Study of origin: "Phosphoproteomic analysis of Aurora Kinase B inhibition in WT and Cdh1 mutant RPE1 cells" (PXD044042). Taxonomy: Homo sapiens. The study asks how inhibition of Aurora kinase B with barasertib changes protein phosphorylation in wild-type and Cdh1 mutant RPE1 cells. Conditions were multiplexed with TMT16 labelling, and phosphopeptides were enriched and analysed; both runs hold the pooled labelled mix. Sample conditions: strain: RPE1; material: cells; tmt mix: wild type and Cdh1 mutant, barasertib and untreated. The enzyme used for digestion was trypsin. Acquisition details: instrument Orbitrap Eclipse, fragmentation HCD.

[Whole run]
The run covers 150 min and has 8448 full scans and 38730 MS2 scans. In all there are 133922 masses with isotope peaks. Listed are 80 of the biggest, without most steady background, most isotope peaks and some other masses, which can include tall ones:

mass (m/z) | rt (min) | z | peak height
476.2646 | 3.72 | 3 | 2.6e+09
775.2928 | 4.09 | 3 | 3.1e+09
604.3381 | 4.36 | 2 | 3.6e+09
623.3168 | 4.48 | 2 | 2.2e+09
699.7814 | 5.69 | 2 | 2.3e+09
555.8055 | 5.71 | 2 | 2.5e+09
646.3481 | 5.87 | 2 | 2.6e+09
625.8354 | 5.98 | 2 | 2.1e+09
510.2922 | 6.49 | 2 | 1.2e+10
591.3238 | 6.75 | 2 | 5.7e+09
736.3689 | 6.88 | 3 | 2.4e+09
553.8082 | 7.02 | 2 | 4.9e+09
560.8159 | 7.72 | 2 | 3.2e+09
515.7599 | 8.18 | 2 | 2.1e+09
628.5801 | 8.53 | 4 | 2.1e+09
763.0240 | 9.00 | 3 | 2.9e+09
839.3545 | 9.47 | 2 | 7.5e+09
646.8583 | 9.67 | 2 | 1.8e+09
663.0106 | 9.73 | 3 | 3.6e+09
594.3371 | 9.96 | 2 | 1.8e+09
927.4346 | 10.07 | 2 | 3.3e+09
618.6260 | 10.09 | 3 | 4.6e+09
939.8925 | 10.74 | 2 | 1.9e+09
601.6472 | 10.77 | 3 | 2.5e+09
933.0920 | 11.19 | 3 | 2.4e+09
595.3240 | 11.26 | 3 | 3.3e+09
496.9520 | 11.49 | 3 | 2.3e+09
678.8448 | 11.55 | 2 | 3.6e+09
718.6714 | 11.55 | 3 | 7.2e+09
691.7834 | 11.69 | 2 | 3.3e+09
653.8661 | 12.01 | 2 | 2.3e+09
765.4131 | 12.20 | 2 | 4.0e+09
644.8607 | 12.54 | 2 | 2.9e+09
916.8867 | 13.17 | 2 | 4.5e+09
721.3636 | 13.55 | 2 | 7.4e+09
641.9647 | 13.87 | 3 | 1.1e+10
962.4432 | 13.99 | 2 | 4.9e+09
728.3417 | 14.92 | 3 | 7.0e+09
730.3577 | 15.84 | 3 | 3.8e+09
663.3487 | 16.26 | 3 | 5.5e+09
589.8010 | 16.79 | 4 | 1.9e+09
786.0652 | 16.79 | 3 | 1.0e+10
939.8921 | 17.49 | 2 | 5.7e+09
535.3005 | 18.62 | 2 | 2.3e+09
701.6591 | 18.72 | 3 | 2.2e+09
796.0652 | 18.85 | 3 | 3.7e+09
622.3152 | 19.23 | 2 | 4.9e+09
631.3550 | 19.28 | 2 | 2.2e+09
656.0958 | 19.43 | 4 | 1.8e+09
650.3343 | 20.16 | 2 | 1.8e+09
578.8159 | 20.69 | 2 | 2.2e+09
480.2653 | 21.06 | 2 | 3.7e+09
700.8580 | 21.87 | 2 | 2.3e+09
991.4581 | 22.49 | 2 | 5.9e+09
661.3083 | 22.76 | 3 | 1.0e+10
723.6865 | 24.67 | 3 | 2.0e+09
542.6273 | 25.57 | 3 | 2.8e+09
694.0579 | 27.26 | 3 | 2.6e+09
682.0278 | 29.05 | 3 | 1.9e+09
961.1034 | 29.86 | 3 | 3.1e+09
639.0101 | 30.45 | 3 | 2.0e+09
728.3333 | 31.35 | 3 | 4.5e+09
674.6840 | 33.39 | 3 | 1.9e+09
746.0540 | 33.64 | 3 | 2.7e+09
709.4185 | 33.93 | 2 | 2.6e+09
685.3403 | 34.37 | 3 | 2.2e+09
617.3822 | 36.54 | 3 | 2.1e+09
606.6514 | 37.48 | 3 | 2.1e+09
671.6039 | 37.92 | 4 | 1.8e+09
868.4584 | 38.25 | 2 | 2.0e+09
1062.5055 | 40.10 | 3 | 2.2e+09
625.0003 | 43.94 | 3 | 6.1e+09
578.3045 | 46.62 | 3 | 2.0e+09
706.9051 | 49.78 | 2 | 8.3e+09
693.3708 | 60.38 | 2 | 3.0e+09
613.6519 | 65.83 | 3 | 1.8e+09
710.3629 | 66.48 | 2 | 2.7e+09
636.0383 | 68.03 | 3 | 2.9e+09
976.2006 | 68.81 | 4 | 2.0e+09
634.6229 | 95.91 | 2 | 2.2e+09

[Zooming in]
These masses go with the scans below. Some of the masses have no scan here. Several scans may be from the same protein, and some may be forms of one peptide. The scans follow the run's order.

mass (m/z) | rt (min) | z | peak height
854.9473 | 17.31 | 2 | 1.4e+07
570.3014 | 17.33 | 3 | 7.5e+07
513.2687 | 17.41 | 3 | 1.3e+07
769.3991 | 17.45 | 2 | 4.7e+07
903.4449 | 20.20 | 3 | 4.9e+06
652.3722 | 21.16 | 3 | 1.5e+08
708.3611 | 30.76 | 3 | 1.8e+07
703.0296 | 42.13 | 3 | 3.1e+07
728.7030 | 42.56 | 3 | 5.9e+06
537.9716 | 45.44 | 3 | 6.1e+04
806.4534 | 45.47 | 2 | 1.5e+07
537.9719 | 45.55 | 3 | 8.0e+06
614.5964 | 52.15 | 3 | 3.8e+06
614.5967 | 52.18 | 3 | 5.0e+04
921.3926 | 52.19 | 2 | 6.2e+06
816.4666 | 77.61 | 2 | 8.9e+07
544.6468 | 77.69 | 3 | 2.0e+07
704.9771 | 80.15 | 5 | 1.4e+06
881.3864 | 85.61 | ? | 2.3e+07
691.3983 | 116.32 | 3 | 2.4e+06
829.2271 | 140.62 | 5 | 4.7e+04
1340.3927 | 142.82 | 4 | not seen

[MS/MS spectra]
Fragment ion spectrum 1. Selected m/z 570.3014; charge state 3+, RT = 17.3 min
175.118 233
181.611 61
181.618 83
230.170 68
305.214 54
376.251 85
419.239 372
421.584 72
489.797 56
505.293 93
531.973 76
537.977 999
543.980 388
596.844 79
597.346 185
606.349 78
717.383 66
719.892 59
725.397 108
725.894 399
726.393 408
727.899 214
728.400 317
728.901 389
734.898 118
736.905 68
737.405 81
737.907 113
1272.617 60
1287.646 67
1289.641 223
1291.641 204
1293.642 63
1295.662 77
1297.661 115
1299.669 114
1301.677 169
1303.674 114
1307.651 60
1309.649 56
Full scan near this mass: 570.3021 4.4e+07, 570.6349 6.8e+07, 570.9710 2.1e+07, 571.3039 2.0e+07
Sequence: [+304.2071]-AEEGK[+304.2071]S[+79.9663]PFR (90%)
Fragment ions:
  175.12 y1
  305.21 tag ion
  376.25 b1
  419.24 y3
  505.29 b2
  596.84 b6-H3PO4++
  606.35 a3

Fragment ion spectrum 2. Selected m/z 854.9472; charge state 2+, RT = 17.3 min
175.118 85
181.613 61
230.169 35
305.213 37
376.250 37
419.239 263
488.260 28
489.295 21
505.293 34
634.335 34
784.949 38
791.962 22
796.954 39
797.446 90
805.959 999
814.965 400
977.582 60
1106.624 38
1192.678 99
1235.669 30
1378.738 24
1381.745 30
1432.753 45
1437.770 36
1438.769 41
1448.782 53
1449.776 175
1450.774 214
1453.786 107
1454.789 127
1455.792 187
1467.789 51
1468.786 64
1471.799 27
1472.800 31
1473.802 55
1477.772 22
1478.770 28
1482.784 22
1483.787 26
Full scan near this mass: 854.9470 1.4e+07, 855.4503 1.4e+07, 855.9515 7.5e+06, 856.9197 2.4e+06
Same neutral mass as scan 1, at another charge and at about the same time. The peaks in common include that scan's b1, b2, y1 and y3.
Sequence: [+304.2071]-AEEGK[+304.2071]S[+79.9663]PFR (99%)
Fragment ions:
  175.12 y1
  305.21 tag ion
  376.25 b1
  419.24 y3
  488.26 y4-H3PO4
  489.30 y6-H3PO4++
  505.29 b2
  634.34 b3
  805.96 precursor-H3PO4++
  977.58 y6-H3PO4
  1106.62 b5-NH3
  1192.68 b6-H3PO4
  1235.67 y8-H3PO4

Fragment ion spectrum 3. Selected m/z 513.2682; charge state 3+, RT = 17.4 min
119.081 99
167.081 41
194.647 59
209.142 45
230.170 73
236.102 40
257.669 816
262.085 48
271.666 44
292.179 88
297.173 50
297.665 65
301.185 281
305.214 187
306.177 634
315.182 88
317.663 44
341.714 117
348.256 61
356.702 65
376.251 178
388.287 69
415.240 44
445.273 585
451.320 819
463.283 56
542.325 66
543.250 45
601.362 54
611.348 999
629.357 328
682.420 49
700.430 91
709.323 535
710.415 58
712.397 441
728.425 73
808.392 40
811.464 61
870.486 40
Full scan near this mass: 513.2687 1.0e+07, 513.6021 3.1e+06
Sequence: [+304.2071]-AS[+79.9663]PSVTC[+57.0215]K[+304.2071] (99%)
Fragment ions:
  262.09 internal TC[+57.0215]
  297.67 y2-NH3++
  305.21 tag ion
  306.18 y2++
  348.26 a1
  356.70 y3++
  376.25 b1
  445.27 b2-H3PO4
  451.32 y1
  542.33 b3-H3PO4
  543.25 b2
  611.35 y2
  629.36 b4-H3PO4
  709.32 b4-H2O
  712.40 y3
  728.43 b5-H3PO4
  808.39 b5-H2O
  811.46 y4

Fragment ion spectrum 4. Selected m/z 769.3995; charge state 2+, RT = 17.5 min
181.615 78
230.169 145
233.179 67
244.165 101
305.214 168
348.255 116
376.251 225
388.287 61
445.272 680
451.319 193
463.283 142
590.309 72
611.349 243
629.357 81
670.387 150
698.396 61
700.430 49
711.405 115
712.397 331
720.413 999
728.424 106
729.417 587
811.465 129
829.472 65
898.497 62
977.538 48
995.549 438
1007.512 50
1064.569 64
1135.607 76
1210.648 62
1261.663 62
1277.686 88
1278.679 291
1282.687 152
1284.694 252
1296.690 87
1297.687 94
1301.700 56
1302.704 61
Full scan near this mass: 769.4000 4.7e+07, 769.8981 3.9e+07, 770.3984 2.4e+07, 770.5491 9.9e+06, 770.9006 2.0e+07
Same neutral mass as scan 3, at another charge and at about the same time. The peaks in common include that scan's b1, y1, y2, y3 and y4.
Sequence: [+304.2071]-AS[+79.9663]PSVTC[+57.0215]K[+304.2071] (98%)
Fragment ions:
  305.21 tag ion
  348.26 a1
  376.25 b1
  445.27 b2-H3PO4
  451.32 y1
  611.35 y2
  629.36 b4-H3PO4
  712.40 y3
  720.41 precursor-H3PO4++
  728.42 b5-H3PO4
  811.47 y4
  829.47 b6-H3PO4
  898.50 y5
  977.54 y6-H2O
  995.55 y6
  1064.57 y7-H3PO4

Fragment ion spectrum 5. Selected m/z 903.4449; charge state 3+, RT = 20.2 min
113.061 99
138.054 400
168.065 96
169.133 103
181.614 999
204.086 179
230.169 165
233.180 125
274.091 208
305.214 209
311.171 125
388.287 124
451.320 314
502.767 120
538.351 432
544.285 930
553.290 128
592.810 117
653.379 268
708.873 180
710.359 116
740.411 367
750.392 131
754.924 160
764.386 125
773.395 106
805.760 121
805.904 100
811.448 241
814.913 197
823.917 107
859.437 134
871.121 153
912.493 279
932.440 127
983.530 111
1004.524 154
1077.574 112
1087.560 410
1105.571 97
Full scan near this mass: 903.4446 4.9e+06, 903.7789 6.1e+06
Sequence: [+304.2071]-MRPNSNT[+79.9663]PVNETATASDSK[+304.2071] (85%) or [+304.2071]-MRPNSNTPVNET[+79.9663]ATASDSK[+304.2071] (15%)
Positional isomers that this scan does not fully resolve.
Fragment ions for the first candidate:
  305.21 tag ion
  311.17 internal PVN
  451.32 y1
  502.77 b6++
  538.35 y2
  544.29 b7-H3PO4++
  592.81 b8-H3PO4++
  653.38 y3
  740.41 y4
  811.45 y5
  912.49 y6
  983.53 y7
  1004.52 b6
  1087.56 b7-H3PO4

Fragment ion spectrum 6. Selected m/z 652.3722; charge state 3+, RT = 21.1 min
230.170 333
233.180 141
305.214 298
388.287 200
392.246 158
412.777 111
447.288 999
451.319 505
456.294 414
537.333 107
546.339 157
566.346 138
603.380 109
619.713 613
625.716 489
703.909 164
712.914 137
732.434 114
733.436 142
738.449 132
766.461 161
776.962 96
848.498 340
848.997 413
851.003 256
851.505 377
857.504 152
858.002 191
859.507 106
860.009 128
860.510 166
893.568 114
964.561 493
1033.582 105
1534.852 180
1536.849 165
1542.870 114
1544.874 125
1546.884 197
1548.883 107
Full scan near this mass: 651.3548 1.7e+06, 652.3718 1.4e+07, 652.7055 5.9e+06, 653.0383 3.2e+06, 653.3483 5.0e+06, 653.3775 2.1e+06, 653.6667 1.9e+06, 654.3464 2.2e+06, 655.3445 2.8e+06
Sequence: [+304.2071]-SK[+304.2071]S[+79.9663]PTISDK[+304.2071] (98%)
Fragment ions:
  305.21 tag ion
  392.25 b1
  412.78 b2++
  447.29 b3-H3PO4++
  451.32 y1
  546.34 b5-H3PO4++
  566.35 y2
  619.71 precursor-H3PO4+++
  703.91 b8-H3PO4++
  766.46 y4
  893.57 b3-H3PO4
  964.56 y6
  1033.58 y7-H3PO4

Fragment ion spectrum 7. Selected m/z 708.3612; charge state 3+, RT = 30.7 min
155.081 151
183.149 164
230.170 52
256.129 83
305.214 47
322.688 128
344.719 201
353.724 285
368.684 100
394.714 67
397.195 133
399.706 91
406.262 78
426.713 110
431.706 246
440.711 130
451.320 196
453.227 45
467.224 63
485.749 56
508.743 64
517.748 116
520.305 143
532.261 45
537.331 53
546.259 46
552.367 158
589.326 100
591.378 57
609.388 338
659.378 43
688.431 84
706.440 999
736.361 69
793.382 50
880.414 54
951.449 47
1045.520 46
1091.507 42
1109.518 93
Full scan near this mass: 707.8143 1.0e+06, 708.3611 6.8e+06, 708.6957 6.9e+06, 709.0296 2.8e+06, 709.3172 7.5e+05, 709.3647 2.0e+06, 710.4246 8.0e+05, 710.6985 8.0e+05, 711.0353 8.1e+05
Sequence: [+304.2071]-TNS[+79.9663]M[+15.9949]GSATGPLPGTK[+304.2071] (99%)
Fragment ions:
  155.08 internal GP
  256.13 internal TGP
  305.21 tag ion
  344.72 y4-H2O++
  353.72 y4++
  406.26 b1
  451.32 y1
  520.31 b2
  552.37 y2
  589.33 b3-H3PO4
  591.38 y3-H2O
  609.39 y3
  688.43 y4-H2O
  706.44 y4
  736.36 b4-H3PO4
  793.38 b5-H3PO4
  880.41 b6-H3PO4
  951.45 b7-H3PO4
  1109.52 b9-H3PO4

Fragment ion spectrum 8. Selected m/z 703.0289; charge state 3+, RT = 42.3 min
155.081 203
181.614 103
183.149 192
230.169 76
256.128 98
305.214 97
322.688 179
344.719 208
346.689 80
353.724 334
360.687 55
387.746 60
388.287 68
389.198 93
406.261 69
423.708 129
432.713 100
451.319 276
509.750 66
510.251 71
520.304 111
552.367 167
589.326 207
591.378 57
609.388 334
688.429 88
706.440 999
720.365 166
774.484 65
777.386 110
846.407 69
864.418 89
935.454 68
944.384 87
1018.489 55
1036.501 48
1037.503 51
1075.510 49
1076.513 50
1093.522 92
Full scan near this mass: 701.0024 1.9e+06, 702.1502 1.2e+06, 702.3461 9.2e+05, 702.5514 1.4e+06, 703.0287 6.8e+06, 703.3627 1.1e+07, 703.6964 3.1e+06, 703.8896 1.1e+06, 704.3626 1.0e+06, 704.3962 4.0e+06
Relative to scan 7, this peptide measures about 16.00 Da lighter. Shared peaks include that scan's b1, b2, y1, y2, y3, y4 and y4++.
Sequence: [+304.2071]-TNS[+79.9663]MGSATGPLPGTK[+304.2071] (99%)
Fragment ions:
  155.08 internal GP
  256.13 internal TGP
  305.21 tag ion
  344.72 y4-H2O++
  353.72 y4++
  406.26 b1
  451.32 y1
  520.30 b2
  552.37 y2
  589.33 b3-H3PO4
  591.38 y3-H2O
  609.39 y3
  688.43 y4-H2O
  706.44 y4
  720.37 b4-H3PO4
  777.39 b5-H3PO4
  864.42 b6-H3PO4
  935.45 b7-H3PO4
  944.38 b6-H2O
  1036.50 b8-H3PO4
  1037.50 b8-H3PO4 13C
  1093.52 b9-H3PO4

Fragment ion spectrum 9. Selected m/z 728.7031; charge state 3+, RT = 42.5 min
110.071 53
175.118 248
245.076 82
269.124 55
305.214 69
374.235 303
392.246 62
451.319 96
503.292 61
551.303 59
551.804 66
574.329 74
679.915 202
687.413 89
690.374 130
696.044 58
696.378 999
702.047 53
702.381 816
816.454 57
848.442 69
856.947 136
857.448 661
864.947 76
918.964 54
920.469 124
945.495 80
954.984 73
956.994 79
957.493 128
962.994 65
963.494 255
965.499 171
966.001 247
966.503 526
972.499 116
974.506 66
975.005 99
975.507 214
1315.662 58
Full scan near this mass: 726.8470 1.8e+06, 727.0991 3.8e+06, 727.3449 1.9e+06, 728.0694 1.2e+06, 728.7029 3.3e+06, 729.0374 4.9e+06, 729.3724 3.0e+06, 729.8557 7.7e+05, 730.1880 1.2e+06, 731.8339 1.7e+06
Sequence: [+304.2071]-S[+79.9663]PGNLTEREELAGSLAR (85%)
Fragment ions:
  175.12 y1
  305.21 tag ion
  503.29 y5
  551.30 y10++
  551.80 y10++ 13C
  574.33 y6
  687.41 y7
  696.04 precursor-H3PO4+++
  816.45 y8
  848.44 y16-NH3++
  856.95 y16++
  945.50 y9

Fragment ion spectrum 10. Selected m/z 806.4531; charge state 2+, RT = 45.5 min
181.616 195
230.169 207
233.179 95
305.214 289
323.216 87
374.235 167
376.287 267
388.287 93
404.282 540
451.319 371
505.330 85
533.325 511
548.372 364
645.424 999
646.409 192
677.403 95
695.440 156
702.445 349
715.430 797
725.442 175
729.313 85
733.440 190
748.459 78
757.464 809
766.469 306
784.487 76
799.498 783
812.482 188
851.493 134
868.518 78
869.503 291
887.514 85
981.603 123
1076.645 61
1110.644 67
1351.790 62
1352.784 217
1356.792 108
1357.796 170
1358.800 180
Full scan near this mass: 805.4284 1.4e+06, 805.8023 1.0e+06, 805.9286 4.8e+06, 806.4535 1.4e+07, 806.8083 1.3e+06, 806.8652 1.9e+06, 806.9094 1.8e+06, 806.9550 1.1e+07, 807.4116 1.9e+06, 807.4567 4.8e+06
Sequence: [+304.2071]-VELS[+79.9663]PGPPK[+304.2071] (90%)
Fragment ions:
  305.21 tag ion
  376.29 a1
  404.28 b1
  451.32 y1
  505.33 a2
  533.33 b2
  548.37 y2
  645.42 y3
  646.41 b3
  702.45 y4
  715.43 b4-H3PO4
  757.46 precursor-H3PO4++
  799.50 y5
  812.48 b5-H3PO4
  868.52 y6-H3PO4
  869.50 b6-H3PO4
  981.60 y7-H3PO4
  1110.64 y8-H3PO4

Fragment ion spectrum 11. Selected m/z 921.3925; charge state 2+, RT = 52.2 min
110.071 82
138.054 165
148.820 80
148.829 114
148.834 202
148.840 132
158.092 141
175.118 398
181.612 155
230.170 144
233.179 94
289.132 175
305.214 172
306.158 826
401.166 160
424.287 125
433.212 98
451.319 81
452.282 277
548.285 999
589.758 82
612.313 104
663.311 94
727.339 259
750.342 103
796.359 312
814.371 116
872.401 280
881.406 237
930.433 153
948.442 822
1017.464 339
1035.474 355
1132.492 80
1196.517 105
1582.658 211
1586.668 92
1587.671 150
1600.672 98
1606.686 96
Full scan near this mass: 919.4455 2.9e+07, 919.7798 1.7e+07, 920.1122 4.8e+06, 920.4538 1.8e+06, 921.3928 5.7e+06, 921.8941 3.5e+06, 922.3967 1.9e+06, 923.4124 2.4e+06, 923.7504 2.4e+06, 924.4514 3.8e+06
Sequence: [+304.2071]-FC[+57.0215]DS[+79.9663]PTSDLEMR (90%) or [+304.2071]-FC[+57.0215]DSPT[+79.9663]SDLEMR (5%)
Positional isomers that this scan does not fully resolve.
Fragment ions for the first candidate:
  158.09 y1-NH3
  175.12 y1
  289.13 y2-NH3
  305.21 tag ion
  306.16 y2
  401.17 internal PTSD
  424.29 a1
  452.28 b1
  548.29 y4
  612.31 b2
  663.31 y5
  727.34 b3
  750.34 y6
  796.36 b4-H3PO4
  872.40 precursor-H3PO4++
  930.43 y8-H2O
  948.44 y8
  1017.46 y9-H3PO4
  1132.49 y10-H3PO4
  1196.52 b8-H3PO4

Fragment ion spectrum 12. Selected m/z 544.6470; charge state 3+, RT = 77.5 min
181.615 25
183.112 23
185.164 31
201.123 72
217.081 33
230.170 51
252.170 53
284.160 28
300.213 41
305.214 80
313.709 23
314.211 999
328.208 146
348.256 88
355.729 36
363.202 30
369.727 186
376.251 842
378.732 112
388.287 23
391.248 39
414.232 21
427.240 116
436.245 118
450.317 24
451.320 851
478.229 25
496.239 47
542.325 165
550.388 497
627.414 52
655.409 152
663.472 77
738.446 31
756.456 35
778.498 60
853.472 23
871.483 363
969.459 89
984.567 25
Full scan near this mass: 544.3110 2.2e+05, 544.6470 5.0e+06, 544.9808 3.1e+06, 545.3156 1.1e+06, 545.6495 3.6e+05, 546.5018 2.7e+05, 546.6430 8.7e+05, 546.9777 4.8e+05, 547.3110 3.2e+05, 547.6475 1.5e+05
Sequence: [+304.2071]-APS[+79.9663]LTDLVK[+304.2071] (99%)
Fragment ions:
  217.08 internal TD
  305.21 tag ion
  348.26 a1
  376.25 b1
  451.32 y1
  542.33 b3-H3PO4
  550.39 y2
  655.41 b4-H3PO4
  663.47 y3
  756.46 b5-H3PO4
  778.50 y4
  871.48 b6-H3PO4
  969.46 b6
  984.57 b7-H3PO4

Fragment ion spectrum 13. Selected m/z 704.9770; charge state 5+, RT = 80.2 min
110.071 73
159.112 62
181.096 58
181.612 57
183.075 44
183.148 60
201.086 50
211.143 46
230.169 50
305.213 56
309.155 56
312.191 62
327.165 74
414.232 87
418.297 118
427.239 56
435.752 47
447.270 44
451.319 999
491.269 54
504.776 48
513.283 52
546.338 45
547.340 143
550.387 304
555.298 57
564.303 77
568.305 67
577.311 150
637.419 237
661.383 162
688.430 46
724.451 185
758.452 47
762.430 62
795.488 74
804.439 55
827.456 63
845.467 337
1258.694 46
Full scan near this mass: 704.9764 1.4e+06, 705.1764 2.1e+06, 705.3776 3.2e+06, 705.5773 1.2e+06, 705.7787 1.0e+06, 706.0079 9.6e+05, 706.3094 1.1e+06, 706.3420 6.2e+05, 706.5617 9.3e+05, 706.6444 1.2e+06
Sequence: [+304.2071]-LENTT[+79.9663]PTQPLTPLHVVTQNGAEASSVK[+304.2071] (70%) or [+304.2071]-LENTTPTQPLT[+79.9663]PLHVVTQNGAEASSVK[+304.2071] (10%)
Positional isomers that this scan does not fully resolve.
Fragment ions for the first candidate:
  110.07 imm. H
  183.08 internal AE-H2O
  183.15 internal PL-CO
  201.09 internal AE
  211.14 internal PL
  305.21 tag ion
  309.16 internal PTQ-H2O
  312.19 internal PLT
  327.17 internal PTQ
  418.30 b1
  447.27 internal PLHV
  451.32 y1
  546.34 internal PLHVV
  547.34 b2
  550.39 y2
  637.42 y3
  661.38 b3
  724.45 y4
  762.43 b4
  795.49 y5
  845.47 b5-H3PO4

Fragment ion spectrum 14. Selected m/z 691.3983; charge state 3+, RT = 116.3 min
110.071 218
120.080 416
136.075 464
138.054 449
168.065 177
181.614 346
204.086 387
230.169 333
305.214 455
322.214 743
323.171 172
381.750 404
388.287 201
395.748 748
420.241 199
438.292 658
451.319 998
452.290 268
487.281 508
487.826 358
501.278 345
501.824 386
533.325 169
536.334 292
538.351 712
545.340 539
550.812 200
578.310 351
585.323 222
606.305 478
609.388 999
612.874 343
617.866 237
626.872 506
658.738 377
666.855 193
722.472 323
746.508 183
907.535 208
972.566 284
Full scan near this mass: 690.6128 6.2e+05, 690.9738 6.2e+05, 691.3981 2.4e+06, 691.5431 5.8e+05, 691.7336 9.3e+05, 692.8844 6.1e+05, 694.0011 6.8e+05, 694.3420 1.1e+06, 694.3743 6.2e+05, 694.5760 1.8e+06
Sequence: [+304.2071]-RLS[+79.9663]FLVSYIASK[+304.2071] (99%)
Fragment ions:
  120.08 imm. F
  136.08 imm. Y
  305.21 tag ion
  322.21 b3-H3PO4++
  395.75 b4-H3PO4++
  451.32 y1
  452.29 b5-H3PO4++
  501.28 b5++
  501.82 b6-H3PO4++
  538.35 y2
  545.34 b7-H3PO4++
  550.81 b6++
  585.32 b7-H2O++
  609.39 y3
  626.87 b8-H3PO4++
  658.74 precursor-H3PO4+++
  666.86 b8-H2O++
  722.47 y4
  972.57 y6

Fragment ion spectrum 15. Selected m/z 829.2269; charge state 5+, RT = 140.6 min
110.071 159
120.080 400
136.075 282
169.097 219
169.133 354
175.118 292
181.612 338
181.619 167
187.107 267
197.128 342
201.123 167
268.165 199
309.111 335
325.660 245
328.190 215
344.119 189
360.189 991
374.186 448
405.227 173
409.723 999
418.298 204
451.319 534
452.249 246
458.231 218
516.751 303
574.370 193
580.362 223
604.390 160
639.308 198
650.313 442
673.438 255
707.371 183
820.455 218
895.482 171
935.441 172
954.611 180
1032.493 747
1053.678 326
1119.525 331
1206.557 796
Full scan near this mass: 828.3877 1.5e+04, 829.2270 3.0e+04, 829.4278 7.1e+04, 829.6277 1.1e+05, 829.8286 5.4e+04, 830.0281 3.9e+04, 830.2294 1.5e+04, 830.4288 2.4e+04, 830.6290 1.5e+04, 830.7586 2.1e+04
Sequence: [+304.2071]-M[+15.9949]ES[+79.9663]PVSTPAVLPIHLLVPVVNNDISSPC[+57.0215]EQIMVR (60%)
Fragment ions:
  110.07 imm. H
  175.12 y1
  268.17 internal PAV
  344.12 internal NND
  405.23 y3
  452.25 b1
  516.75 y8++
  574.37 internal PIHLL
  639.31 internal PVVNND
  650.31 b3-H3PO4
  673.44 internal PIHLLV
  935.44 y7
  1032.49 y8
  1119.53 y9
  1206.56 y10

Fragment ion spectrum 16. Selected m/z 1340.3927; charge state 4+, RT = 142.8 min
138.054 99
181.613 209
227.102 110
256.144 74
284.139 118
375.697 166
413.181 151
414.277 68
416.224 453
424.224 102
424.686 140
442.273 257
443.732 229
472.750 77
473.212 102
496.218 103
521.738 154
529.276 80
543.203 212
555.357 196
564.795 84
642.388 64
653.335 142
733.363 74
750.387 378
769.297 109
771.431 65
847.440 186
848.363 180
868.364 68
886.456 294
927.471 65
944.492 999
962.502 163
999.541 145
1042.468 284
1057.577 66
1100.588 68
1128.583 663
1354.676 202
Sequence: unknown

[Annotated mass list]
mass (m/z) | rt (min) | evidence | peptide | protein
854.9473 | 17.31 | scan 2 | [+304.2071]-AEEGK[+304.2071]S[+79.9663]PFR | ZNF609
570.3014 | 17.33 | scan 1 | [+304.2071]-AEEGK[+304.2071]S[+79.9663]PFR | ZNF609
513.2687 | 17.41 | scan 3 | [+304.2071]-AS[+79.9663]PSVTC[+57.0215]K[+304.2071] | ZNF609
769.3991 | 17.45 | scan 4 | [+304.2071]-AS[+79.9663]PSVTC[+57.0215]K[+304.2071] | ZNF609
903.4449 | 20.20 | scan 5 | [+304.2071]-MRPNSNT[+79.9663]PVNETATASDSK[+304.2071] (site uncertain) | ZNF609
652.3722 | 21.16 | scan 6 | [+304.2071]-SK[+304.2071]S[+79.9663]PTISDK[+304.2071] | ZNF609
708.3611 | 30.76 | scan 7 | [+304.2071]-TNS[+79.9663]M[+15.9949]GSATGPLPGTK[+304.2071] | ZNF609
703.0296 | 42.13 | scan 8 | [+304.2071]-TNS[+79.9663]MGSATGPLPGTK[+304.2071] | ZNF609
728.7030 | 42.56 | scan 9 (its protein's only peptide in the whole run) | [+304.2071]-S[+79.9663]PGNLTEREELAGSLAR | SHARPIN (rests on one peptide)
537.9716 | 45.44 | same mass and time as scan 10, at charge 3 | [+304.2071]-VELS[+79.9663]PGPPK[+304.2071] | -
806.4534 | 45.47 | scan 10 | [+304.2071]-VELS[+79.9663]PGPPK[+304.2071] | -
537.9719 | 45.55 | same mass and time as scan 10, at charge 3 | [+304.2071]-VELS[+79.9663]PGPPK[+304.2071] | -
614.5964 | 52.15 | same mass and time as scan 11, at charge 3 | [+304.2071]-FC[+57.0215]DS[+79.9663]PTSDLEMR (site uncertain) | ZNF609
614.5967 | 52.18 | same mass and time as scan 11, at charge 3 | [+304.2071]-FC[+57.0215]DS[+79.9663]PTSDLEMR (site uncertain) | ZNF609
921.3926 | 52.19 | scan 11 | [+304.2071]-FC[+57.0215]DS[+79.9663]PTSDLEMR (site uncertain) | ZNF609
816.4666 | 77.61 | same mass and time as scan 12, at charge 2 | [+304.2071]-APS[+79.9663]LTDLVK[+304.2071] | ZNF609
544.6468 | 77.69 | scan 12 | [+304.2071]-APS[+79.9663]LTDLVK[+304.2071] | ZNF609
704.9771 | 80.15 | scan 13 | [+304.2071]-LENTT[+79.9663]PTQPLTPLHVVTQNGAEASSVK[+304.2071] (uncertain) | ZNF609, if the peptide is right
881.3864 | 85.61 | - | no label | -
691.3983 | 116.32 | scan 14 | [+304.2071]-RLS[+79.9663]FLVSYIASK[+304.2071] | QARS1
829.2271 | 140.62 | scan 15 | [+304.2071]-M[+15.9949]ES[+79.9663]PVSTPAVLPIHLLVPVVNNDISSPC[+57.0215]EQIMVR (uncertain) | ZNF609, if the peptide is right
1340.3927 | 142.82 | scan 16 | no label | -

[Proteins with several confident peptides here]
- Scans 1, 2, 3, 4, 5, 6, 7, 8, 11 and 12: 7 peptides of Zinc finger protein 609 (ZNF609, O15014). These scans cover residues 355-366, 375-393, 465-479, 753-761, 1053-1061, 1284-1291 and 1311-1319 of its 1411 residues. Scans 13 and 15 may belong here too.